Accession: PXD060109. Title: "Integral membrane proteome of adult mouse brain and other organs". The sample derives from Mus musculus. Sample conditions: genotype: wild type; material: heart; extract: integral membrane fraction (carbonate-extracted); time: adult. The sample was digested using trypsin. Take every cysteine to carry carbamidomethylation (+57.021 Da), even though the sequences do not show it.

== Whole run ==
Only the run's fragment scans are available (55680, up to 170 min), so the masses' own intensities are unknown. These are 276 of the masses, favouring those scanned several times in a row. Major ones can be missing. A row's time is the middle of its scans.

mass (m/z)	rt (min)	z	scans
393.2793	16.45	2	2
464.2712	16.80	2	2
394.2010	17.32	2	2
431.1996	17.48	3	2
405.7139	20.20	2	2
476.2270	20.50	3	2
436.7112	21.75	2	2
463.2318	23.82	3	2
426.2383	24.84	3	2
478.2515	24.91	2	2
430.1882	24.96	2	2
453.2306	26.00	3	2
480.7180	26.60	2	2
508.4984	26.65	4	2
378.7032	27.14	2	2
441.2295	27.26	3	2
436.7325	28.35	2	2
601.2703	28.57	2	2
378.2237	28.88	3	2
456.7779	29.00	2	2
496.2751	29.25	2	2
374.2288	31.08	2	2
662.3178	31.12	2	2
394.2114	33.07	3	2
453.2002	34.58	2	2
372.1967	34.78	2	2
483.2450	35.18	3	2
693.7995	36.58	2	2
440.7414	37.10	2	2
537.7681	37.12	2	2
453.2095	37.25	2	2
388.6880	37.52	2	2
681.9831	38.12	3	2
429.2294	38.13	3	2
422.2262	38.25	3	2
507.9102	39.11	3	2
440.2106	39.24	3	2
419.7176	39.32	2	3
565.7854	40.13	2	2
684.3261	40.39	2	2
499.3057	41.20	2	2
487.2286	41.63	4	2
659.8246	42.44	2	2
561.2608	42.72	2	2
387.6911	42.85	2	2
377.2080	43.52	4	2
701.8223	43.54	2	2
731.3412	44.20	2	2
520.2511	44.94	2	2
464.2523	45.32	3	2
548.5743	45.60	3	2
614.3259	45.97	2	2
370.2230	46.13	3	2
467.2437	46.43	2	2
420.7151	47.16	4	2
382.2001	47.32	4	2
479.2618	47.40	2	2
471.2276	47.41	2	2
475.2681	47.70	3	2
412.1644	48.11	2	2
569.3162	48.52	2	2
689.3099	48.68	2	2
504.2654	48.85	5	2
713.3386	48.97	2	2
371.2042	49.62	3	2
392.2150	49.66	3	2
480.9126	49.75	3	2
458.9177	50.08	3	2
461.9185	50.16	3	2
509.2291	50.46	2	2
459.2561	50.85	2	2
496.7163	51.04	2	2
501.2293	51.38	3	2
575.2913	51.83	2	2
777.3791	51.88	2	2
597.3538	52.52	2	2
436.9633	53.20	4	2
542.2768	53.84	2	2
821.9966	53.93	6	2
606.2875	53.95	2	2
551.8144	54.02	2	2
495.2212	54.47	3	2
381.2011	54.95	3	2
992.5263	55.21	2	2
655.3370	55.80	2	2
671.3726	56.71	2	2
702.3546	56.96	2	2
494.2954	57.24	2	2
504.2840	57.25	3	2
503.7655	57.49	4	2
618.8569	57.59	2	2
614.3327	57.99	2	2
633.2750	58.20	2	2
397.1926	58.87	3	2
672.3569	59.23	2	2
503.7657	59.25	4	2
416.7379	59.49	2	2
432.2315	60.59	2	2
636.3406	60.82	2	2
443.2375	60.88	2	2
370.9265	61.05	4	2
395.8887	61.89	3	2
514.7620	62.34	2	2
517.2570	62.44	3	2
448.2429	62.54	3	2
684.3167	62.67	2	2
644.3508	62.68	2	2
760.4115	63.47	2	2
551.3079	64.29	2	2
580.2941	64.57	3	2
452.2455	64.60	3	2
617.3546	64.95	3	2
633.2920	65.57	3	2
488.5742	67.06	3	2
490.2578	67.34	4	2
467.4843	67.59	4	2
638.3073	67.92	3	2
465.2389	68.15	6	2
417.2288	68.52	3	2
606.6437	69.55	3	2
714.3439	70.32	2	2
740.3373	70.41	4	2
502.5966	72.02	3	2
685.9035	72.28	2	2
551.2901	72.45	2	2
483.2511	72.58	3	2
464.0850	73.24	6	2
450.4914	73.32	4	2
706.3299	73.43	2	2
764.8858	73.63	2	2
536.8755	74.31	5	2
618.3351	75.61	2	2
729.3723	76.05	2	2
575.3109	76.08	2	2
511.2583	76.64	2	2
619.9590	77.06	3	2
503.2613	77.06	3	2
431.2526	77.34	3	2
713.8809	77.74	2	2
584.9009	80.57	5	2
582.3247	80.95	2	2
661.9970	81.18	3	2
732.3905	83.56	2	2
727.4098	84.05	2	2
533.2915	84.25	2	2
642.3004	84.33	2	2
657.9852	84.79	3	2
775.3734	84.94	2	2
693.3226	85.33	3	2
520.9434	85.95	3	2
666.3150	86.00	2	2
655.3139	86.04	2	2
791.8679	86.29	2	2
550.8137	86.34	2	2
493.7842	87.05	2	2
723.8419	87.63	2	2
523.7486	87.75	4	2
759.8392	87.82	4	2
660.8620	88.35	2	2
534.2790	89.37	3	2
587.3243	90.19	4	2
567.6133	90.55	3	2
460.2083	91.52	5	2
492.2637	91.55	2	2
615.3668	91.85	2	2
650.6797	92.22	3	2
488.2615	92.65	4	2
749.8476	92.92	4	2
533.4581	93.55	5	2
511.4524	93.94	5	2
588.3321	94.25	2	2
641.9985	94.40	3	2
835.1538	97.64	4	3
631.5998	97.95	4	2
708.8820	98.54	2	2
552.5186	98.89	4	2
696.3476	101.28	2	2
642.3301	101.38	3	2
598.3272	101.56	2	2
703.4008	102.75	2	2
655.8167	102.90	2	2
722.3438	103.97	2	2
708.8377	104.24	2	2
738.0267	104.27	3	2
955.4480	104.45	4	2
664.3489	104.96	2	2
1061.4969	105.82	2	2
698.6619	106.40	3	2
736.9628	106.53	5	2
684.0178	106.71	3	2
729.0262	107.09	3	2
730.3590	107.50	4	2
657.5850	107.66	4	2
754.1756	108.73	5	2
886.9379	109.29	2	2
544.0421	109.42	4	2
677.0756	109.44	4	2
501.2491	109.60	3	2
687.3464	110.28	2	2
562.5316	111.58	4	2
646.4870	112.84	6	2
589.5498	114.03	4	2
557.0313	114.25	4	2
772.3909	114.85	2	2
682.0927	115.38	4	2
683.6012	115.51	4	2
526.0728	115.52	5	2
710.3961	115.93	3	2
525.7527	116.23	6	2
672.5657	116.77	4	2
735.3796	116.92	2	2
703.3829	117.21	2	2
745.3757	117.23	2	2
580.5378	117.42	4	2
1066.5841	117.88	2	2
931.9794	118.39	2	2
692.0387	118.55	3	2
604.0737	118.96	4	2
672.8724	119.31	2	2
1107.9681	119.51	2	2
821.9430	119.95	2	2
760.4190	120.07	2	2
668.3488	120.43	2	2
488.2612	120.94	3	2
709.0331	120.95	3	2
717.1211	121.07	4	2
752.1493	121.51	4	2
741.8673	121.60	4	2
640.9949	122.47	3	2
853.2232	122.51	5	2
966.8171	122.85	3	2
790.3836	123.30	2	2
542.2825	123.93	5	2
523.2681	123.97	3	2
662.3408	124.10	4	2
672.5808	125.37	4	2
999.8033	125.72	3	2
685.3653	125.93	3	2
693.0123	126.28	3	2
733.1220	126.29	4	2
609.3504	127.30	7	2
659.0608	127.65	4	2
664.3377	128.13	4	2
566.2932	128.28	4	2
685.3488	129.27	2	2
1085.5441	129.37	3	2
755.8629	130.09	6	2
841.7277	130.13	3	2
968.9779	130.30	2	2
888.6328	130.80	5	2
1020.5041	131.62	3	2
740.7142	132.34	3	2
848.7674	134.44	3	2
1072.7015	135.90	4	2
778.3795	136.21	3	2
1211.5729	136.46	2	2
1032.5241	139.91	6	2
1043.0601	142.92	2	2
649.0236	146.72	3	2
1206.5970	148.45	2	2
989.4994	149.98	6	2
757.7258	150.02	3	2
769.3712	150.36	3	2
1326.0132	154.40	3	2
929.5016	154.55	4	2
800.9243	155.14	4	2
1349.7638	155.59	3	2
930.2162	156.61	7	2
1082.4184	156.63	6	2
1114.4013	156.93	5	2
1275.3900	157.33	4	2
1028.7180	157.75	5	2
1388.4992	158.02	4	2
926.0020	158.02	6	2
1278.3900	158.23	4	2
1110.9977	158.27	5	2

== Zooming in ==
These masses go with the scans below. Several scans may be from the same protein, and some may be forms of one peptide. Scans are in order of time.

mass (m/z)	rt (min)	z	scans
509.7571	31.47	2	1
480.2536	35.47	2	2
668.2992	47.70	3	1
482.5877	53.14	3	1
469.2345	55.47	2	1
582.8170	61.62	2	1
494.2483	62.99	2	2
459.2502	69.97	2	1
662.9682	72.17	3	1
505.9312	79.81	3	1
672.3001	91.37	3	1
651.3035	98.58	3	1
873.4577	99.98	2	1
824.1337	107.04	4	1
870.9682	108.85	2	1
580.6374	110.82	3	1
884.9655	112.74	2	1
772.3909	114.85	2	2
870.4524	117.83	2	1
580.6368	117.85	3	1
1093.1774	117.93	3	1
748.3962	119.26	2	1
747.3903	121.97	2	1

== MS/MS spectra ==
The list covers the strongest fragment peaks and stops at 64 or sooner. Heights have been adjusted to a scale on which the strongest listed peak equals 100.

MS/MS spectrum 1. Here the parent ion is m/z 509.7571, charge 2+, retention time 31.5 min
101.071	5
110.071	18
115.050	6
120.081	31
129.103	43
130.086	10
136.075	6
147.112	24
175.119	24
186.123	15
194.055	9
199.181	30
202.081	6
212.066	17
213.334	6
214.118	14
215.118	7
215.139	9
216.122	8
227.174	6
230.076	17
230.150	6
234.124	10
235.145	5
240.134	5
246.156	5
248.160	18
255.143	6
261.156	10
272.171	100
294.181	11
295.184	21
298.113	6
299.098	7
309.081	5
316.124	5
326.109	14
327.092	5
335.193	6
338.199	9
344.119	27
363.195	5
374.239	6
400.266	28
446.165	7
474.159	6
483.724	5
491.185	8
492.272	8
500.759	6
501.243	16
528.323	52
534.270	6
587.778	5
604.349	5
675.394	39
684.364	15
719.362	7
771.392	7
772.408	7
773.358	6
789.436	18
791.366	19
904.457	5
Identified fragments:
m/z 101.071: imm(Q)
m/z 120.081: imm(F)
m/z 175.119: y1
m/z 202.081: a2
m/z 212.066: b2-H2O
m/z 230.076: b2
m/z 255.143: y2-NH3
m/z 272.171: y2
m/z 316.124: a3
m/z 326.109: b3-H2O
m/z 327.092: b3-NH3
m/z 338.199: y5^2
m/z 344.119: b3
m/z 400.266: y3
m/z 474.159: b4-NH3
m/z 491.185: b4
m/z 501.243: precursor-NH3^2
m/z 528.323: y4
m/z 675.394: y5
m/z 772.408: y6-NH3
m/z 789.436: y6
Top hit: [+27.9949]-SNNFQKPR
Posterior probability: 0.70
Could also be: S[+27.9949]NNFQKPR (confidence 0.15)
The doubt is over which residue is modified.

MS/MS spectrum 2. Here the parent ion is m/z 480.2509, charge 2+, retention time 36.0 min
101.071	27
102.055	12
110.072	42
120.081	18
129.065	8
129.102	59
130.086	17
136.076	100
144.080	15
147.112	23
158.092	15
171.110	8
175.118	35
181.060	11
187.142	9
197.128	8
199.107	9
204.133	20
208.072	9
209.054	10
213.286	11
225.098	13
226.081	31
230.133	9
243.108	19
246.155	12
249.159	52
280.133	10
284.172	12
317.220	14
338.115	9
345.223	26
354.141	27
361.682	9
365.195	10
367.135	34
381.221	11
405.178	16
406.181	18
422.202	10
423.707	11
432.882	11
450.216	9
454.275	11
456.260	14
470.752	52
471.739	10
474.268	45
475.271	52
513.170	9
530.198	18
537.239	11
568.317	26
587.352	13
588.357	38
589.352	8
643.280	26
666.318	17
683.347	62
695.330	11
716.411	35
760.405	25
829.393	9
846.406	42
Identified fragments:
m/z 110.072: imm(H)
m/z 129.102: y1-H2O
m/z 130.086: y1-NH3
m/z 136.076: imm(Y)
m/z 147.112: y1
m/z 204.133: y2
m/z 249.159: a2
m/z 317.220: y3
m/z 367.135: DNH internal
m/z 423.707: y7^2
m/z 454.275: y4
m/z 471.739: precursor-NH3^2
m/z 530.198: YDNH internal
m/z 568.317: y5
m/z 643.280: b5
m/z 666.318: y6-NH3
m/z 683.347: y6
m/z 846.406: y7
Top hit: LYDNHLGK
Posterior probability: 0.99

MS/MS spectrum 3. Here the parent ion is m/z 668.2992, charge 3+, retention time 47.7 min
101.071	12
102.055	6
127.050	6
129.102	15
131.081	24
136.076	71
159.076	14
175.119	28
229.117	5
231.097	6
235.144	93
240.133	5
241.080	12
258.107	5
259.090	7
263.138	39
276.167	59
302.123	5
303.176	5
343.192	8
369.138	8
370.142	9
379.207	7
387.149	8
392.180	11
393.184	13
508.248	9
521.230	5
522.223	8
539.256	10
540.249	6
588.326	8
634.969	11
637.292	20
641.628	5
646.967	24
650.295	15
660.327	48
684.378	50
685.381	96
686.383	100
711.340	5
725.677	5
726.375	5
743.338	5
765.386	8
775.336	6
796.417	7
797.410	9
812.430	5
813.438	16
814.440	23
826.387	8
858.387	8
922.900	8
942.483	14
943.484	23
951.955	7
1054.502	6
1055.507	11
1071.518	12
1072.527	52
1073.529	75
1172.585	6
Identified fragments:
m/z 102.055: imm(E)
m/z 131.081: a2
m/z 159.076: b2
m/z 175.119: y1
m/z 379.207: y3
m/z 508.248: y4
m/z 540.249: y9-H2O^2
m/z 637.292: y5
m/z 646.967: precursor-CH4SO^3
m/z 711.340: y12-CH4SO^2
m/z 743.338: y12^2
m/z 765.386: y6
m/z 775.336: b7
m/z 826.387: y14-CH4SO^2
m/z 858.387: y14^2
m/z 922.900: y15^2
Top hit: SAETEKEMANM[+15.9949]KEEFGR
Posterior probability: 0.55
Could also be: SAETEKEM[+15.9949]ANMKEEFGR (confidence 0.35)
The doubt is over which residue is modified.

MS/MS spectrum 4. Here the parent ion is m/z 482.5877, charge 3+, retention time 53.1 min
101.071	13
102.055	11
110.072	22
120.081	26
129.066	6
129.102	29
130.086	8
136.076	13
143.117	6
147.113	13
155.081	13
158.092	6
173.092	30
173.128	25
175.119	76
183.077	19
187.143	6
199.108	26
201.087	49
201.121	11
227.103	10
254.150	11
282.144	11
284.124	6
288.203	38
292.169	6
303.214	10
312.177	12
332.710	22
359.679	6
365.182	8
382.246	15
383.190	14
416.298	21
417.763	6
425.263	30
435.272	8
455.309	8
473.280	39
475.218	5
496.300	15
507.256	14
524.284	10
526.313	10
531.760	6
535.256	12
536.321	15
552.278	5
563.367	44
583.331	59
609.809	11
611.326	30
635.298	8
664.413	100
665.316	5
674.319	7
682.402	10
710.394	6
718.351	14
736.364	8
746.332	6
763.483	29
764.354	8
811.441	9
Identified fragments:
m/z 101.071: imm(Q)
m/z 110.072: imm(H)
m/z 120.081: imm(F)
m/z 158.092: y1-NH3
m/z 175.119: y1
m/z 312.177: y2
m/z 359.679: b7-H2O^2
m/z 425.263: y3
m/z 496.300: y4
m/z 507.256: b5
m/z 611.326: y5
m/z 710.394: y6
m/z 718.351: b7-H2O
m/z 736.364: b7
m/z 811.441: y7
Top hit: KGSSFQTVS[+27.9949]ALHR
Posterior probability: 0.30
Could also be: KGSSFQT[+27.9949]VSALHR (confidence 0.20)
The doubt is over which residue is modified.

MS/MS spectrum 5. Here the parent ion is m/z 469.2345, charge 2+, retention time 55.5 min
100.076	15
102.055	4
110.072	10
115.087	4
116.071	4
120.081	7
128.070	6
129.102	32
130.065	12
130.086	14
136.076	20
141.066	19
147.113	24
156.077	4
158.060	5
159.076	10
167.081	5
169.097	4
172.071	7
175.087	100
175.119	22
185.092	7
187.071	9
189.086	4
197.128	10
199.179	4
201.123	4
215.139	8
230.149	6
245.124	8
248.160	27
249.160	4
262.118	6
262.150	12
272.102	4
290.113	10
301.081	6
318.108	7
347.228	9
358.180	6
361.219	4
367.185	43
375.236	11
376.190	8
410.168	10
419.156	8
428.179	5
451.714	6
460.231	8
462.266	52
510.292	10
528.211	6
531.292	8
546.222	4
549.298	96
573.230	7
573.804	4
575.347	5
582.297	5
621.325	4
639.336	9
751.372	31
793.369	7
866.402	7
Identified fragments:
m/z 100.076: a1
m/z 102.055: imm(E)
m/z 128.070: b1
m/z 129.102: y1-H2O
m/z 130.086: y1-NH3
m/z 136.076: imm(Y)
m/z 147.113: y1
m/z 167.081: b2-H2O
m/z 185.092: b2
m/z 230.149: y2-H2O
m/z 248.160: y2
m/z 347.228: y3
m/z 410.168: b4-H2O
m/z 428.179: b4
m/z 460.231: precursor-H2O^2
m/z 510.292: y4
m/z 573.230: b5-H2O
m/z 621.325: y5-H2O
m/z 639.336: y5
m/z 793.369: y7-NH3
Top hit: [+27.9949]-VGNEYVTK
Posterior probability: 0.90

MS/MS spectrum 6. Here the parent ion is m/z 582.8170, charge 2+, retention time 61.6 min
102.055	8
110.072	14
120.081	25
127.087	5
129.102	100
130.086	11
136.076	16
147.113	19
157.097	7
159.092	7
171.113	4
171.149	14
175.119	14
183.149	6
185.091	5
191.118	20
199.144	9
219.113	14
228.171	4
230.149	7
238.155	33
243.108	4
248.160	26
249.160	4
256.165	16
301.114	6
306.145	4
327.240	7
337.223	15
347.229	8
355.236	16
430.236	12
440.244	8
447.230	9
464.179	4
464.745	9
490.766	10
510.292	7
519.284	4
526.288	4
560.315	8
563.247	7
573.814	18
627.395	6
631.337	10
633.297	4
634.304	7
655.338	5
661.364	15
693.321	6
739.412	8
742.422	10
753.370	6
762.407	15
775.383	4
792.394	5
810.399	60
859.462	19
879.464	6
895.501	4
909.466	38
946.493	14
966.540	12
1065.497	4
Relative to scan 5, this peptide measures about 227.16 Da heavier. Shared peaks include that scan's y1, y2, y3 and y4. Shifted by that mass: scan 5's b1 to 355.236 (b3 here), b4 to 655.338 (b6 here).
Identified fragments:
m/z 102.055: imm(E)
m/z 129.102: y1-H2O
m/z 130.086: y1-NH3
m/z 136.076: imm(Y)
m/z 147.113: y1
m/z 157.097: VG internal
m/z 228.171: a2
m/z 230.149: y2-H2O
m/z 238.155: b2-H2O
m/z 248.160: y2
m/z 256.165: b2
m/z 301.114: GNE internal
m/z 327.240: a3
m/z 337.223: b3-H2O
m/z 347.229: y3
m/z 355.236: b3
m/z 464.179: GNEY internal
m/z 510.292: y4
m/z 519.284: y9^2
m/z 573.814: precursor-H2O^2
m/z 655.338: b6
m/z 753.370: y6
m/z 792.394: y7-H2O
m/z 810.399: y7
m/z 909.466: y8
Top hit: [+27.9949]-VKVGNEYVTK
Posterior probability: 0.85

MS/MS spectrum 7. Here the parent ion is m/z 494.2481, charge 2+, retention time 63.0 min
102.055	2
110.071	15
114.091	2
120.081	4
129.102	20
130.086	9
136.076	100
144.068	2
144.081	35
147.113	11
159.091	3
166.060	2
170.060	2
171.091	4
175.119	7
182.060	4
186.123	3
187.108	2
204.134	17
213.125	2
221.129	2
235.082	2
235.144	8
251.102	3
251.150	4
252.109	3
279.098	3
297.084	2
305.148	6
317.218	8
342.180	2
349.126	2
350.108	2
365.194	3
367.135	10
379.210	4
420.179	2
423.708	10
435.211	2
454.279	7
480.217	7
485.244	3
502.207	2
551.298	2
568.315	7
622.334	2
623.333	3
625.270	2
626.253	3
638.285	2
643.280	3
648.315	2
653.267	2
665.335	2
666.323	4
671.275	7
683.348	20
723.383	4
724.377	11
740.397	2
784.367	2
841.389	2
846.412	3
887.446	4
Relative to scan 2, the neutral mass is about 27.99 Da heavier. Recurring here: that scan's y1, y2, y3, y4, y5, y6, y7 and y7^2. Moved by the same mass: that scan's b5 to 671.275.
Identified fragments:
m/z 110.071: imm(H)
m/z 114.091: a1
m/z 129.102: y1-H2O
m/z 130.086: y1-NH3
m/z 136.076: imm(Y)
m/z 147.113: y1
m/z 186.123: y2-H2O
m/z 187.108: y2-NH3
m/z 204.134: y2
m/z 251.102: YD-CO internal
m/z 251.150: HL internal
m/z 252.109: NH internal
m/z 279.098: YD internal
m/z 305.148: b2
m/z 317.218: y3
m/z 342.180: y6^2
m/z 365.194: NHL internal
m/z 367.135: DNH internal
m/z 420.179: b3
m/z 423.708: y7^2
m/z 454.279: y4
m/z 480.217: DNHL internal
m/z 485.244: precursor-H2O^2
m/z 551.298: y5-NH3
m/z 568.315: y5
m/z 643.280: a5
m/z 653.267: b5-H2O
m/z 665.335: y6-H2O
m/z 666.323: y6-NH3
m/z 671.275: b5
m/z 683.348: y6
m/z 784.367: b6
m/z 841.389: b7
m/z 846.412: y7
Top hit: [+27.9949]-LYDNHLGK
Posterior probability: 0.80

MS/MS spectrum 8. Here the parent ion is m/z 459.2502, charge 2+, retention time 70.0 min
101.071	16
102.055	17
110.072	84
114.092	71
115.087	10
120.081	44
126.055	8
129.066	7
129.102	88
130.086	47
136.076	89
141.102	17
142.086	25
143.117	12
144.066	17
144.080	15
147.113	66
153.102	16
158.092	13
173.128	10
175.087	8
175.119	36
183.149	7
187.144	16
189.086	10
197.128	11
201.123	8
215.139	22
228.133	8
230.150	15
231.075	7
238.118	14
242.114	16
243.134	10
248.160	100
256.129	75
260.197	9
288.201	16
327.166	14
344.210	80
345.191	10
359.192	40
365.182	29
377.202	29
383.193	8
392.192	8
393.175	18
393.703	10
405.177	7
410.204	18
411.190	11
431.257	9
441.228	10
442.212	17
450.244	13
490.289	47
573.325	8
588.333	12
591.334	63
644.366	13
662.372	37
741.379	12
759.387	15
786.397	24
Identified fragments:
m/z 102.055: imm(E)
m/z 114.092: a1
m/z 129.102: y1-H2O
m/z 130.086: y1-NH3
m/z 142.086: b1
m/z 147.113: y1
m/z 187.144: TL-CO internal
m/z 197.128: TL-H2O internal
m/z 215.139: TL internal
m/z 228.133: a2
m/z 230.150: y2-H2O
m/z 238.118: b2-H2O
m/z 243.134: LE internal
m/z 248.160: y2
m/z 256.129: b2
m/z 327.166: b3
m/z 359.192: y3-H2O
m/z 377.202: y3
m/z 410.204: b4-H2O
m/z 411.190: b4-NH3
m/z 450.244: precursor-H2O^2
m/z 490.289: y4
m/z 573.325: y5-H2O
m/z 591.334: y5
m/z 644.366: y6-H2O
m/z 662.372: y6
m/z 759.387: y7-NH3
Top hit: [+27.9949]-INATLETK
Posterior probability: 0.90

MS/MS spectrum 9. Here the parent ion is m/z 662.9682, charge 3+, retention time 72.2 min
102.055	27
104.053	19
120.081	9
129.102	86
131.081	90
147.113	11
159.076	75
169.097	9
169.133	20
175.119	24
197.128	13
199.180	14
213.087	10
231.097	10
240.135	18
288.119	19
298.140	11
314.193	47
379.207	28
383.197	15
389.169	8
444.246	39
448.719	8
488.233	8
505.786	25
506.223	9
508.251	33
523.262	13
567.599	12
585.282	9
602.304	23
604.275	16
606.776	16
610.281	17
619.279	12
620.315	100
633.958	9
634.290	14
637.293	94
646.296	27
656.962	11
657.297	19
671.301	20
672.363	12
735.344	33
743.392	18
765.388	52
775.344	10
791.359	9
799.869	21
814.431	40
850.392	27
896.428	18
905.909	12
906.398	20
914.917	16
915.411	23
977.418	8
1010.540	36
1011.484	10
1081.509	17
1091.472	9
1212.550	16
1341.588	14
Identified fragments:
m/z 102.055: imm(E)
m/z 104.053: imm(M)
m/z 120.081: imm(F)
m/z 131.081: a2
m/z 159.076: b2
m/z 175.119: y1
m/z 213.087: ET-H2O internal
m/z 231.097: ET internal
m/z 288.119: b3
m/z 379.207: y3
m/z 383.197: y6^2
m/z 389.169: b4
m/z 448.719: y7^2
m/z 488.233: ETEK internal
m/z 508.251: y4
m/z 606.776: y10^2
m/z 610.281: y15^3
m/z 619.279: y5-H2O
m/z 633.958: y16^3
m/z 634.290: y16^3 isotope
m/z 637.293: y5
m/z 656.962: precursor-H2O^3
m/z 657.297: precursor-NH3^3
m/z 671.301: y11^2
m/z 735.344: y12^2
m/z 765.388: y6
m/z 775.344: b7
m/z 791.359: y13-NH3^2
m/z 799.869: y13^2
m/z 850.392: y14^2
m/z 896.428: y7
m/z 905.909: y15-H2O^2
m/z 914.917: y15^2
m/z 915.411: y15^2 isotope
m/z 977.418: b9
m/z 1081.509: y9
m/z 1091.472: b10
m/z 1212.550: y10
m/z 1341.588: y11
Top hit: SAETEKEMANMKEEFGR
Posterior probability: 0.99

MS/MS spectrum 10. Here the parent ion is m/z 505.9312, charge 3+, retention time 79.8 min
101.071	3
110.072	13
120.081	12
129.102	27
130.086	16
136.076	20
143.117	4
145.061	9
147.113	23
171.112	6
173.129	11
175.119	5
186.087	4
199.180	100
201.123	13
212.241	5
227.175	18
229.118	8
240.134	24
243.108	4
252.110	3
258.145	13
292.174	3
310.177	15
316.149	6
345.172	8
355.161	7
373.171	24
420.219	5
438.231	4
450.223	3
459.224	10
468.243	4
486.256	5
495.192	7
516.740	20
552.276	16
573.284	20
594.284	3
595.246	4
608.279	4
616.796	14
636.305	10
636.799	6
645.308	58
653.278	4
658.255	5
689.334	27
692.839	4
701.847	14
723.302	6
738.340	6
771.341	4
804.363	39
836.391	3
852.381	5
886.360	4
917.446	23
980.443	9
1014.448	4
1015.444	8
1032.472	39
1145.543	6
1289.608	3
Identified fragments:
m/z 101.071: imm(Q)
m/z 110.072: imm(H)
m/z 129.102: y1-H2O
m/z 130.086: y1-NH3
m/z 136.076: imm(Y)
m/z 143.117: LG-CO internal
m/z 145.061: GS internal
m/z 147.113: y1
m/z 171.112: LG internal
m/z 173.129: SL-CO internal
m/z 199.180: a2
m/z 201.123: SL internal
m/z 227.175: b2
m/z 229.118: LD internal
m/z 240.134: LGS-H2O internal
m/z 243.108: NQ internal
m/z 252.110: HN internal
m/z 258.145: LGS internal
m/z 310.177: y2
m/z 316.149: SLD internal
m/z 345.172: y5^2
m/z 373.171: GSLD internal
m/z 438.231: y3
m/z 450.223: y7-H2O^2
m/z 459.224: y7^2
m/z 495.192: DHNQ internal
m/z 516.740: y8^2
m/z 552.276: y4
m/z 573.284: y9^2
m/z 608.279: y10-NH3^2
m/z 616.796: y10^2
m/z 636.305: y11-H2O^2
m/z 636.799: y11-NH3^2
m/z 645.308: y11^2
m/z 689.334: y5
m/z 692.839: y12-H2O^2
m/z 701.847: y12^2
m/z 804.363: y6
m/z 917.446: y7
m/z 1014.448: y8-H2O
m/z 1015.444: y8-NH3
m/z 1032.472: y8
m/z 1145.543: y9
m/z 1289.608: y11
Top hit: LLGSLDIDHNQYK
Posterior probability: 0.99

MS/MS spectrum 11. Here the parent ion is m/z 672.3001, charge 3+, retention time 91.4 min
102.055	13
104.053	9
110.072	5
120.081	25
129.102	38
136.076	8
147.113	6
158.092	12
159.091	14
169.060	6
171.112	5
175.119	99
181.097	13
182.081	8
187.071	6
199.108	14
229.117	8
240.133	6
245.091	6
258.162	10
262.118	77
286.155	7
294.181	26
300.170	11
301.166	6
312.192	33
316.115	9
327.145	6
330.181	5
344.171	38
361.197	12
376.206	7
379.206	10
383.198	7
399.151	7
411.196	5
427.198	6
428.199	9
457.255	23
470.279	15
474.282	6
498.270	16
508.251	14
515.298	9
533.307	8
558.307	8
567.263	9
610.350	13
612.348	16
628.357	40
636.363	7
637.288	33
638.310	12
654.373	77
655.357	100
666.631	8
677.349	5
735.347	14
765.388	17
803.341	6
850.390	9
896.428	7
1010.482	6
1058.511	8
Compared with scan 9, this peptide measures about 28.00 Da heavier. Shared peaks include that scan's y3, y4, y5, y6, y6^2, y7, y12^2 and y14^2. Shifted by that mass: that scan's b2 to 187.071, b3 to 316.115, b7 to 803.341.
Identified fragments:
m/z 102.055: imm(E)
m/z 104.053: imm(M)
m/z 120.081: imm(F)
m/z 158.092: y1-NH3
m/z 169.060: b2-H2O
m/z 175.119: y1
m/z 187.071: b2
m/z 316.115: b3
m/z 361.197: y3-H2O
m/z 379.206: y3
m/z 383.198: y6^2
m/z 399.151: b4-H2O
m/z 508.251: y4
m/z 567.263: y14^3
m/z 637.288: y5
m/z 735.347: y12^2
m/z 765.388: y6
m/z 803.341: b7
m/z 850.390: y14^2
m/z 896.428: y7
Top hit: [+27.9949]-SAETEKEMANMKEEFGR
Posterior probability: 0.75
Could also be: S[+27.9949]AETEKEMANMKEEFGR (confidence 0.15)
The doubt is over which residue is modified.

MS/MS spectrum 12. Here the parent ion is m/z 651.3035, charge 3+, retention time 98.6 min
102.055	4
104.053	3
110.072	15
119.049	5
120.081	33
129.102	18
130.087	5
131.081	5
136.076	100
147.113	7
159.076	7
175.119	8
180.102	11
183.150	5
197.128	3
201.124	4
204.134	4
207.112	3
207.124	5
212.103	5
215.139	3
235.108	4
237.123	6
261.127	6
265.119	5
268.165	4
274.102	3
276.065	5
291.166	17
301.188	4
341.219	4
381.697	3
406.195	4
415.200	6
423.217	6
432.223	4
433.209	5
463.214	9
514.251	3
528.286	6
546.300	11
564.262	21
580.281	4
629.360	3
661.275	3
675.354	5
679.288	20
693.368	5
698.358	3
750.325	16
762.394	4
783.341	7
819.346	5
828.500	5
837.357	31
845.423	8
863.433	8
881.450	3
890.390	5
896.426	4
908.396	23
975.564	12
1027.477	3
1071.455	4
Identified fragments:
m/z 104.053: imm(M)
m/z 120.081: imm(F)
m/z 129.102: y1-H2O
m/z 130.087: y1-NH3
m/z 131.081: AS-CO internal
m/z 136.076: imm(Y)
m/z 147.113: y1
m/z 159.076: AS internal
m/z 197.128: b2-CH4SO
m/z 204.134: y2
m/z 207.112: FS-CO internal
m/z 215.139: TL internal
m/z 235.108: FS internal
m/z 237.123: TY-CO internal
m/z 261.127: b2
m/z 265.119: TY internal
m/z 268.165: b3-CH4SO
m/z 274.102: SAD internal
m/z 291.166: y3
m/z 406.195: y4
m/z 415.200: b4-H2O
m/z 433.209: b4
m/z 463.214: y5
m/z 528.286: b5-H2O
m/z 546.300: b5
m/z 564.262: y6
m/z 629.360: b6-CH4SO
m/z 661.275: y7-H2O
m/z 675.354: b6-H2O
m/z 679.288: y7
m/z 693.368: b6
m/z 750.325: y8
m/z 819.346: y9-H2O
m/z 837.357: y9
m/z 863.433: b8-H2O
m/z 881.450: b8
m/z 890.390: y10-H2O
m/z 908.396: y10
m/z 1071.455: y11
Top hit: LM[+15.9949]ATLFSTYASADTGDSGK
Posterior probability: 0.99

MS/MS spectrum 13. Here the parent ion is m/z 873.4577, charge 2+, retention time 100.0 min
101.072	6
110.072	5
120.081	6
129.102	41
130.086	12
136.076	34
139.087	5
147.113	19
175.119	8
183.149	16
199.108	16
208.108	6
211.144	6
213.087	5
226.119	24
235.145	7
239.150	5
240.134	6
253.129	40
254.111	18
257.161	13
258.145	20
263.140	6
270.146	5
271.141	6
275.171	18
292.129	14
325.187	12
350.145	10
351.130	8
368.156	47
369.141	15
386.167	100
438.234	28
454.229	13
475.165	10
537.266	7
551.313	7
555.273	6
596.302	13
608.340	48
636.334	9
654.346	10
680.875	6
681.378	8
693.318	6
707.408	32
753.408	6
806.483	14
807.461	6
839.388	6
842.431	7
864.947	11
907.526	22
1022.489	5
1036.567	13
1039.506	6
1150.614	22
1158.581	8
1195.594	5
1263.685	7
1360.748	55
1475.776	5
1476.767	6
Identified fragments:
m/z 101.072: imm(Q)
m/z 129.102: y1-H2O
m/z 130.086: y1-NH3
m/z 136.076: imm(Y)
m/z 147.113: y1
m/z 183.149: PL-CO internal
m/z 211.144: PL internal
m/z 213.087: DP internal
m/z 253.129: b2-H2O
m/z 254.111: b2-NH3
m/z 257.161: y2-H2O
m/z 258.145: y2-NH3
m/z 271.141: b2
m/z 275.171: y2
m/z 292.129: YQ internal
m/z 325.187: PLN internal
m/z 368.156: b3-H2O
m/z 369.141: b3-NH3
m/z 386.167: b3
m/z 438.234: y3
m/z 454.229: PLNE internal
m/z 551.313: y4
m/z 555.273: PLNET internal
m/z 596.302: b5
m/z 608.340: y5
m/z 654.346: PLNETV internal
m/z 680.875: y12^2
m/z 681.378: y12^2 isotope
m/z 693.318: b6-NH3
m/z 707.408: y6
m/z 806.483: y7
m/z 839.388: b7
m/z 864.947: precursor-NH3^2
m/z 907.526: y8
m/z 1036.567: y9
m/z 1039.506: b9
m/z 1150.614: y10
m/z 1195.594: b11
m/z 1263.685: y11
m/z 1360.748: y12
m/z 1475.776: y13
m/z 1476.767: y13 isotope
Top hit: [+27.9949]-NKDPLNETVVGLYQK
Posterior probability: 0.90

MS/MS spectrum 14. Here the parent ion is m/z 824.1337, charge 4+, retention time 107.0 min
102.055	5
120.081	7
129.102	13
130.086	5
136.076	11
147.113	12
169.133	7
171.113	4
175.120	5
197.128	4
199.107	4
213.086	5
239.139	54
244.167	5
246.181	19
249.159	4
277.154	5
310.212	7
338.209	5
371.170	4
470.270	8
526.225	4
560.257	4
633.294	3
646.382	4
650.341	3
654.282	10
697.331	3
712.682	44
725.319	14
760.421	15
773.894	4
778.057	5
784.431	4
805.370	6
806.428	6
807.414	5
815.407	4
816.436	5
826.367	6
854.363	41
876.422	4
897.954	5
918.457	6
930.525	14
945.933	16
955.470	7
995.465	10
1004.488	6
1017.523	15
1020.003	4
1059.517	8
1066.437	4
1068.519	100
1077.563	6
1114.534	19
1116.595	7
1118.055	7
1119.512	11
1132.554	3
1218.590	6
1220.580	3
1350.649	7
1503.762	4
Identified fragments:
m/z 102.055: imm(E)
m/z 129.102: y1-H2O
m/z 130.086: y1-NH3
m/z 136.076: imm(Y)
m/z 147.113: y1
m/z 526.225: b4
m/z 646.382: y6
m/z 654.282: b5
m/z 697.331: a6
m/z 725.319: b6
m/z 760.421: y7
m/z 826.367: a7
m/z 854.363: b7
m/z 930.525: y9
m/z 1066.437: b9
m/z 1077.563: y10
m/z 1114.534: y21^2
m/z 1220.580: y23^2
Top hit: [-17.0265]-QREEQAEPDGTEDADKSAYLM[+15.9949]GLNSADLLK
Posterior probability: 0.90

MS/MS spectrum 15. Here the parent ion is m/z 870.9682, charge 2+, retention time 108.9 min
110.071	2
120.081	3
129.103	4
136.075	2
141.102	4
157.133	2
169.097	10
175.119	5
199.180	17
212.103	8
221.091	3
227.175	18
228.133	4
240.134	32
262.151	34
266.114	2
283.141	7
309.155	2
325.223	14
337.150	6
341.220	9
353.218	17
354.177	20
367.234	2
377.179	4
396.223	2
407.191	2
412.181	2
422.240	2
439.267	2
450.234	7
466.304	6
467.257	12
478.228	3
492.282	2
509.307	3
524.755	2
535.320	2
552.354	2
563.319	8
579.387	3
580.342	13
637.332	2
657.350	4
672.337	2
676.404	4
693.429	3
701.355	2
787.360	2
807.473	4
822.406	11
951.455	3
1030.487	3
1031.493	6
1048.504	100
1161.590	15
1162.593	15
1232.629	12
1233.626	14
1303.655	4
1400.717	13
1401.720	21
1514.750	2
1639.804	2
Identified fragments:
m/z 120.081: imm(F)
m/z 141.102: PA-CO internal
m/z 169.097: PA internal
m/z 175.119: y1
m/z 199.180: a2
m/z 212.103: NP internal
m/z 227.175: b2
m/z 228.133: LN internal
m/z 240.134: PAA internal
m/z 262.151: y2
m/z 283.141: NPA internal
m/z 341.220: b3
m/z 353.218: PAAI internal
m/z 354.177: NPAA internal
m/z 377.179: y3
m/z 396.223: LNPA internal
m/z 412.181: PEGQ internal
m/z 492.282: b5-NH3
m/z 509.307: b5
m/z 524.755: y9^2
m/z 552.354: a6
m/z 563.319: b6-NH3
m/z 580.342: b6
m/z 637.332: y5
m/z 672.337: PEGQFI internal
m/z 676.404: b7-NH3
m/z 693.429: b7
m/z 822.406: y7
m/z 951.455: y8
m/z 1030.487: y9-H2O
m/z 1031.493: y9-NH3
m/z 1048.504: y9
m/z 1161.590: y10
m/z 1162.593: y10 isotope
m/z 1232.629: y11
m/z 1233.626: y11 isotope
m/z 1303.655: y12
m/z 1400.717: y13
m/z 1401.720: y13 isotope
m/z 1514.750: y14
Top hit: ILNPAAIPEGQFIDSR
Posterior probability: 0.99

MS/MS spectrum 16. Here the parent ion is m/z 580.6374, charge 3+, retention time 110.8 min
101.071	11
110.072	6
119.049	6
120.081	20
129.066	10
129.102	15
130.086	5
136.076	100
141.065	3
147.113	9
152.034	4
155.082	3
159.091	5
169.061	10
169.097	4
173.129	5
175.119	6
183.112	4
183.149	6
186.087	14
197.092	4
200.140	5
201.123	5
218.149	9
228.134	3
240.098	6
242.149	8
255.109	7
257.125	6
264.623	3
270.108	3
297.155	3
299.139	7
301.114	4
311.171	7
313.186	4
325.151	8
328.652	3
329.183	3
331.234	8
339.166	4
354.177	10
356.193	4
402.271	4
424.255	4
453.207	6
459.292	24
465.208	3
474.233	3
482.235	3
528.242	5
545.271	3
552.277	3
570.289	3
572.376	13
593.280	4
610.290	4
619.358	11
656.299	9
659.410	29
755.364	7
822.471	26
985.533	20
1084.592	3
Identified fragments:
m/z 101.071: imm(Q)
m/z 129.066: GA internal
m/z 129.102: y1-H2O
m/z 130.086: y1-NH3
m/z 136.076: imm(Y)
m/z 147.113: y1
m/z 169.061: b2-NH3
m/z 186.087: b2
m/z 200.140: y2-H2O
m/z 201.123: y2-NH3
m/z 218.149: y2
m/z 228.134: VQ internal
m/z 242.149: IGA internal
m/z 257.125: QQ internal
m/z 301.114: b3
m/z 313.186: GALA internal
m/z 329.183: SIGA internal
m/z 331.234: y3
m/z 356.193: VQQ internal
m/z 402.271: y4
m/z 459.292: y5
m/z 528.242: b5
m/z 572.376: y6
m/z 656.299: b6
m/z 659.410: y7
m/z 755.364: b7
m/z 822.471: y8
m/z 985.533: y9
Top hit: GQS[+27.9949]VQQVYYSIGALAK
Posterior probability: 0.70

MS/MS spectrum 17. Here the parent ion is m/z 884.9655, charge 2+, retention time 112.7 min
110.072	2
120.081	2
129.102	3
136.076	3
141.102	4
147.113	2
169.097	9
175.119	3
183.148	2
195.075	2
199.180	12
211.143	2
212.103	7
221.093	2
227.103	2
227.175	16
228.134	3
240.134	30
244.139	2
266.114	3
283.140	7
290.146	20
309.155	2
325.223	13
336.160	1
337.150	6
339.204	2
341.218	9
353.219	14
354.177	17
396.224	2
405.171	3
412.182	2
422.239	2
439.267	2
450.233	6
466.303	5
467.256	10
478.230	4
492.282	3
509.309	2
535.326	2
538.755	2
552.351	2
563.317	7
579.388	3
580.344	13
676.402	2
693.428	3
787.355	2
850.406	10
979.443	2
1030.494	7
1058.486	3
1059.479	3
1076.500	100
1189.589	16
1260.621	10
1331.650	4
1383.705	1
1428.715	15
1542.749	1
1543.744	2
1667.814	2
Compared with scan 15, this peptide measures about 27.99 Da heavier. The peaks in common include scan 15's b2, b3, b5, b6, b7 and y1. Shifted by that mass: that scan's y2 to 290.146, y3 to 405.171, y7 to 850.406, y8 to 979.443, y9 to 1076.500.
Identified fragments:
m/z 120.081: imm(F)
m/z 141.102: PA-CO internal
m/z 169.097: PA internal
m/z 175.119: y1
m/z 183.148: IP-CO internal
m/z 199.180: a2
m/z 211.143: IP internal
m/z 212.103: NP internal
m/z 227.103: PE internal
m/z 227.175: b2
m/z 228.134: LN internal
m/z 240.134: PAA internal
m/z 283.140: NPA internal
m/z 290.146: y2
m/z 341.218: b3
m/z 353.219: PAAI internal
m/z 354.177: NPAA internal
m/z 396.224: LNPA internal
m/z 405.171: y3
m/z 412.182: PEGQ internal
m/z 492.282: b5-NH3
m/z 509.309: b5
m/z 538.755: y9^2
m/z 552.351: a6
m/z 563.317: b6-NH3
m/z 580.344: b6
m/z 676.402: b7-NH3
m/z 693.428: b7
m/z 850.406: y7
m/z 979.443: y8
m/z 1058.486: y9-H2O
m/z 1059.479: y9-NH3
m/z 1076.500: y9
m/z 1189.589: y10
m/z 1260.621: y11
m/z 1331.650: y12
m/z 1428.715: y13
m/z 1542.749: y14
m/z 1543.744: y14 isotope
Top hit: ILNPAAIPEGQFIDS[+27.9949]R
Posterior probability: 0.90

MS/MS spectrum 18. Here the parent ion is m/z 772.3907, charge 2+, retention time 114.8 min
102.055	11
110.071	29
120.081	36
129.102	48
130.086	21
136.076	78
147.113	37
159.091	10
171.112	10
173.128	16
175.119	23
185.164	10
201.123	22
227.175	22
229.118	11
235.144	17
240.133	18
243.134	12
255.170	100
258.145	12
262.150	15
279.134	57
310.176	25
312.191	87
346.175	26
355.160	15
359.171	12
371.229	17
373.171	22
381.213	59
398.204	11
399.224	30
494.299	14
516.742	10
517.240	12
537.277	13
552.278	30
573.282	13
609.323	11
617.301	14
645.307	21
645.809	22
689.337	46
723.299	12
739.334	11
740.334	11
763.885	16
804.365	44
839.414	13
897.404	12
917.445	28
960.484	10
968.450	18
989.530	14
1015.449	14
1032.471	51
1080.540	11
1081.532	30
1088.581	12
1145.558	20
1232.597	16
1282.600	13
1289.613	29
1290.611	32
Compared with scan 10, this peptide measures about 28.00 Da heavier. The peaks in common include scan 10's y6, y7, y8, y8^2, y9, y9^2, y11 and y11^2. Shifted by that mass: that scan's b2 to 255.170.
Identified fragments:
m/z 110.071: imm(H)
m/z 129.102: y1-H2O
m/z 130.086: y1-NH3
m/z 136.076: imm(Y)
m/z 147.113: y1
m/z 171.112: LG internal
m/z 173.128: SL-CO internal
m/z 201.123: SL internal
m/z 227.175: a2
m/z 229.118: LD internal
m/z 240.133: LGS-H2O internal
m/z 255.170: b2
m/z 258.145: LGS internal
m/z 310.176: y2
m/z 312.191: b3
m/z 371.229: a4
m/z 373.171: GSLD internal
m/z 381.213: b4-H2O
m/z 399.224: b4
m/z 494.299: b5-H2O
m/z 516.742: y8^2
m/z 517.240: y8^2 isotope
m/z 552.278: y4
m/z 573.282: y9^2
m/z 609.323: b6-H2O
m/z 645.307: y11^2
m/z 645.809: y11^2 isotope
m/z 689.337: y5
m/z 763.885: precursor-NH3^2
m/z 804.365: y6
m/z 917.445: y7
m/z 1015.449: y8-NH3
m/z 1032.471: y8
m/z 1145.558: y9
m/z 1232.597: y10
m/z 1289.613: y11
m/z 1290.611: y11 isotope
Top hit: [+27.9949]-LLGSLDIDHNQYK
Posterior probability: 0.90

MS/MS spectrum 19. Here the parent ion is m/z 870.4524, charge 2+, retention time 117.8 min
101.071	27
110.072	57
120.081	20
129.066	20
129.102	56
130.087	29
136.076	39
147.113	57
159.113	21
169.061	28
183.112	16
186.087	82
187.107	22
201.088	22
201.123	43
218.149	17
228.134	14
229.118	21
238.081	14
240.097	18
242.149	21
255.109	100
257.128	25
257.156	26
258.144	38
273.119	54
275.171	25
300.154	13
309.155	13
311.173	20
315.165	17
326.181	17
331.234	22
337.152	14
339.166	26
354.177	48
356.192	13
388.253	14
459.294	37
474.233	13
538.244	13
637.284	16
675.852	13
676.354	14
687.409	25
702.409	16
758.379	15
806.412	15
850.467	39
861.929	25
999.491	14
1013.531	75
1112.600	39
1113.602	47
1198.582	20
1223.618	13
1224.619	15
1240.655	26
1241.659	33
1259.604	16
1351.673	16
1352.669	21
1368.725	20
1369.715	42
Identified fragments:
m/z 101.071: imm(Q)
m/z 129.066: GA internal
m/z 129.102: y1-H2O
m/z 130.087: y1-NH3
m/z 136.076: imm(Y)
m/z 147.113: y1
m/z 159.113: SV-CO internal
m/z 169.061: b2-NH3
m/z 186.087: b2
m/z 187.107: SV internal
m/z 201.123: y2-NH3
m/z 218.149: y2
m/z 228.134: VQ internal
m/z 229.118: S[+27.9949]I internal
m/z 242.149: IGA internal
m/z 255.109: b3-H2O
m/z 273.119: b3
m/z 315.165: QSV internal
m/z 331.234: y3
m/z 354.177: b4-H2O
m/z 356.192: VQQ internal
m/z 459.294: y5
m/z 675.852: y12-H2O^2
m/z 676.354: y12-NH3^2
m/z 687.409: y7
m/z 850.467: y8
m/z 1013.531: y9
m/z 1112.600: y10
m/z 1113.602: y10 isotope
m/z 1223.618: y11-NH3
m/z 1224.619: y11-NH3 isotope
m/z 1240.655: y11
m/z 1241.659: y11 isotope
m/z 1368.725: y12
Top hit: GQSVQQVYYS[+27.9949]IGALAK
Posterior probability: 0.90

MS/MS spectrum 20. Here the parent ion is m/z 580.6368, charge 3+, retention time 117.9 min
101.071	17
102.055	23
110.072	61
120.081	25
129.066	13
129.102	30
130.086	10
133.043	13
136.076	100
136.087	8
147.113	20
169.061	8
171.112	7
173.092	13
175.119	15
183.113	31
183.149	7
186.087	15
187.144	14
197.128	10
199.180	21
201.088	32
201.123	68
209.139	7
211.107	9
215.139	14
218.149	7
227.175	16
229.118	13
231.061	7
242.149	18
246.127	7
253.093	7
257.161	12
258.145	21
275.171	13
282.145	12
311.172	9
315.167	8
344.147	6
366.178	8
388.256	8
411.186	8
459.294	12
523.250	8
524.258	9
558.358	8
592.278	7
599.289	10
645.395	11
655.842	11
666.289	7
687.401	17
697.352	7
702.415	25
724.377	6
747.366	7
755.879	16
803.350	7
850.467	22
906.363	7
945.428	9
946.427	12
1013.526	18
Identified fragments:
m/z 101.071: imm(Q)
m/z 129.102: y1-H2O
m/z 130.086: y1-NH3
m/z 136.076: imm(Y)
m/z 147.113: y1
m/z 169.061: b2-NH3
m/z 186.087: b2
m/z 201.123: y2-NH3
m/z 218.149: y2
m/z 242.149: IGA internal
m/z 315.167: QSV internal
m/z 459.294: y5
m/z 687.401: y7
m/z 850.467: y8
m/z 1013.526: y9
Top hit: GQSVQQVYYS[+27.9949]IGALAK
Posterior probability: 0.40

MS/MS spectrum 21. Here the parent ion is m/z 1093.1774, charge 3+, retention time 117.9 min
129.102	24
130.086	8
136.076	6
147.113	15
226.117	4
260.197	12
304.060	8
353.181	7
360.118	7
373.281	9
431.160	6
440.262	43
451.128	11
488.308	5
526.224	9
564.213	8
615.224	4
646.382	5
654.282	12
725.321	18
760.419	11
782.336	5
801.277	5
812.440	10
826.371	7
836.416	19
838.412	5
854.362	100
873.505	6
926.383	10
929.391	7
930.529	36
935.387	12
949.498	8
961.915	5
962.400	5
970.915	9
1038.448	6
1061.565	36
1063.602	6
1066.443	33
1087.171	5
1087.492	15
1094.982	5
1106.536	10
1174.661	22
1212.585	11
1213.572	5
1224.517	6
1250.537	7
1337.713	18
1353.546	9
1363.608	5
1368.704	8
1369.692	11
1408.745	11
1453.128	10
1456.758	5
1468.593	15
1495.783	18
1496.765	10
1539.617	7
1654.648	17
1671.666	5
Compared with scan 14, this peptide measures about 16.00 Da lighter. Recurring here: scan 14's b5, b6, b7, b9, y1, y6, y7 and y9. Shifted by that mass, divided by the ion's charge: scan 14's y10 to 1061.565, y21^2 to 1106.536, y23^2 to 1212.585.
Identified fragments:
m/z 129.102: y1-H2O
m/z 130.086: y1-NH3
m/z 136.076: imm(Y)
m/z 147.113: y1
m/z 260.197: y2
m/z 373.281: y3
m/z 488.308: y4
m/z 526.224: b4
m/z 615.224: PDGTED internal
m/z 646.382: y6
m/z 654.282: b5
m/z 725.321: b6
m/z 760.419: y7
m/z 812.440: y15^2
m/z 826.371: a7
m/z 854.362: b7
m/z 873.505: y8
m/z 926.383: b17-H2O^2
m/z 930.529: y9
m/z 935.387: b17^2
m/z 961.915: b18-H2O^2
m/z 962.400: b18-NH3^2
m/z 970.915: b18^2
m/z 1038.448: a9
m/z 1061.565: y10
m/z 1066.443: b9
m/z 1087.171: precursor-H2O^3
m/z 1087.492: precursor-NH3^3
m/z 1106.536: y21^2
m/z 1174.661: y11
m/z 1212.585: y23^2
m/z 1224.517: b11
m/z 1250.537: b23-H2O^2
m/z 1337.713: y12
m/z 1353.546: b12
m/z 1408.745: y13
m/z 1453.128: b27^2
m/z 1468.593: b13
m/z 1495.783: y14
m/z 1539.617: b14
m/z 1654.648: b15
Top hit: [-17.0265]-QREEQAEPDGTEDADKSAYLMGLNSADLLK
Posterior probability: 0.99

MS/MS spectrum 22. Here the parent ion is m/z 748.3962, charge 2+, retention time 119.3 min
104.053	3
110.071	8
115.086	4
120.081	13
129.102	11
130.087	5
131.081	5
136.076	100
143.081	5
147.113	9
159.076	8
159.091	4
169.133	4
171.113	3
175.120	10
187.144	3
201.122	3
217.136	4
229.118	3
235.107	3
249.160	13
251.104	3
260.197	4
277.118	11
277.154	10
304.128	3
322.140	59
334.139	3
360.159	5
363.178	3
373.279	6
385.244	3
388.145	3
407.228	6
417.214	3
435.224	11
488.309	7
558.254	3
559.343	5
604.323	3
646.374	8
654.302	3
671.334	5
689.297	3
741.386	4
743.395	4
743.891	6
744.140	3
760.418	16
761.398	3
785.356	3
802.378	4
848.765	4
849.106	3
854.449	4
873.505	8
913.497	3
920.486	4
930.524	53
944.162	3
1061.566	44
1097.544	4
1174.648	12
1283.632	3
Relative to scan 21, this peptide measures about 1781.73 Da lighter. The peaks in common include scan 21's y3, y4, y6, y7, y8, y9, y10 and y11.
Identified fragments:
m/z 104.053: imm(M)
m/z 129.102: y1-H2O
m/z 130.087: y1-NH3
m/z 131.081: a2
m/z 136.076: imm(Y)
m/z 147.113: y1
m/z 159.076: b2
m/z 171.113: GL internal
m/z 201.122: DL-CO internal
m/z 229.118: DL internal
m/z 235.107: AY internal
m/z 249.160: YL-CO internal
m/z 260.197: y2
m/z 277.154: YL internal
m/z 304.128: b3-H2O
m/z 322.140: b3
m/z 373.279: y3
m/z 388.145: NSAD internal
m/z 407.228: a4
m/z 417.214: b4-H2O
m/z 435.224: b4
m/z 488.309: y4
m/z 559.343: y5
m/z 646.374: y6
m/z 743.395: y7-NH3
m/z 760.418: y7
m/z 873.505: y8
m/z 913.497: y9-NH3
m/z 930.524: y9
m/z 1061.566: y10
m/z 1174.648: y11
Top hit: SAYLMGLNSADLLK
Posterior probability: 0.99
Likely co-fragmented peptide: YSTIGLAQQWDQLHQLGMR, 3+, precursor 749.05. Ions: y1 175.120, b2 251.104, y3 363.178, y5 604.323, y6 741.386, y9 1097.544, y10 1283.632

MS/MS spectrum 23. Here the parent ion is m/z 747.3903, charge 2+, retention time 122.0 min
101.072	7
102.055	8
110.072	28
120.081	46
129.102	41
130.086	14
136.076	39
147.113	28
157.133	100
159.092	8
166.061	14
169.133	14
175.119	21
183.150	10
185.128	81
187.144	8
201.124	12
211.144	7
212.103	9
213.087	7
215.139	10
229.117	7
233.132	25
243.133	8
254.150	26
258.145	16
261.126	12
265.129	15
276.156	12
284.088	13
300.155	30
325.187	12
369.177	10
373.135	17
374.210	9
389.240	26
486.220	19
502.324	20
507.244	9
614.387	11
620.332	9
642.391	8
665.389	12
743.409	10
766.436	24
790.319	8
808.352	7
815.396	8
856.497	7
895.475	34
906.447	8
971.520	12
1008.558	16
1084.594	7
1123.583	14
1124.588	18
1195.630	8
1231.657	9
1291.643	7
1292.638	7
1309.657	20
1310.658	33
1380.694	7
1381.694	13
Identified fragments:
m/z 102.055: imm(E)
m/z 129.102: y1-H2O
m/z 130.086: y1-NH3
m/z 136.076: imm(Y)
m/z 147.113: y1
m/z 157.133: a2
m/z 185.128: b2
m/z 201.124: DI-CO internal
m/z 215.139: IE-CO internal
m/z 229.117: DI internal
m/z 243.133: IE internal
m/z 258.145: y2-H2O
m/z 276.156: y2
m/z 300.155: b3
m/z 373.135: AS[+27.9949]AD internal
m/z 389.240: y3
m/z 486.220: b5
m/z 502.324: y4
m/z 507.244: IETY internal
m/z 665.389: y5
m/z 766.436: y6
m/z 895.475: y7
m/z 1008.558: y8
m/z 1123.583: y9
m/z 1124.588: y9 isotope
m/z 1291.643: y11-H2O
m/z 1292.638: y11-NH3
m/z 1309.657: y11
m/z 1310.658: y11 isotope
m/z 1380.694: y12
Top hit: LAS[+27.9949]ADIETYLLEK
Posterior probability: 0.85

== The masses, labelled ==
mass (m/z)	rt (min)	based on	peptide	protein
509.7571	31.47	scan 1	[+27.9949]-SNNFQKPR (site uncertain)	Myh6 (or a close relative)
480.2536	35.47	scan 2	LYDNHLGK	Myh6 (or a close relative)
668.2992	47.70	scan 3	SAETEKEMANM[+15.9949]KEEFGR (site uncertain)	Myh6
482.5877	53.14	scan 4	KGSSFQTVS[+27.9949]ALHR (only a guess)	Myh6 (or a close relative), if the peptide is right
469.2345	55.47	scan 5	[+27.9949]-VGNEYVTK	Myh6 (or a close relative)
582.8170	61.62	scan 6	[+27.9949]-VKVGNEYVTK	Myh6 (or a close relative)
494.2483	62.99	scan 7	[+27.9949]-LYDNHLGK (uncertain)	Myh6 (or a close relative), if the peptide is right
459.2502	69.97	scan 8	[+27.9949]-INATLETK	Myh6 (or a close relative)
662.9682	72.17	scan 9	SAETEKEMANMKEEFGR	Myh6
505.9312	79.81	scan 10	LLGSLDIDHNQYK	Myh6 (or a close relative)
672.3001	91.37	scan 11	[+27.9949]-SAETEKEMANMKEEFGR (site uncertain)	Myh6
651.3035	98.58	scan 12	LM[+15.9949]ATLFSTYASADTGDSGK	Myh6
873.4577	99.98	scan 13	[+27.9949]-NKDPLNETVVGLYQK	Myh6 (or a close relative)
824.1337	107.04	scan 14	[-17.0265]-QREEQAEPDGTEDADKSAYLM[+15.9949]GLNSADLLK	Myh6
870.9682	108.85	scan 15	ILNPAAIPEGQFIDSR	Myh6 (or a close relative)
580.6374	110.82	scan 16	GQS[+27.9949]VQQVYYSIGALAK (uncertain)	Myh6, if the peptide is right
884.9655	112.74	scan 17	ILNPAAIPEGQFIDS[+27.9949]R	Myh6 (or a close relative)
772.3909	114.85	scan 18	[+27.9949]-LLGSLDIDHNQYK	Myh6 (or a close relative)
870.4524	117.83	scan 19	GQSVQQVYYS[+27.9949]IGALAK	Myh6
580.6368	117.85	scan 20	GQSVQQVYYS[+27.9949]IGALAK (only a guess)	Myh6, if the peptide is right
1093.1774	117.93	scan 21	[-17.0265]-QREEQAEPDGTEDADKSAYLMGLNSADLLK	Myh6
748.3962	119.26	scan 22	SAYLMGLNSADLLK	Myh6 (or a close relative)
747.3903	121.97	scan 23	LAS[+27.9949]ADIETYLLEK	Myh6 (or a close relative)

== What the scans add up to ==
- Scans 1, 2, 3, 5, 6, 8, 9, 10, 11, 12, 13, 14, 15, 17, 18, 19, 21, 22 and 23: 14 peptides of Myosin-6 (Myh6, Q02566). These scans cover residues 259-271, 369-398, 405-430, 444-451, 553-568, 598-612, 617-635, 726-741, 747-759 and 844-860 of its 1938 residues. 10 of the peptides could also come from a close relative. Scans 4, 7, 16 and 20 may belong here too.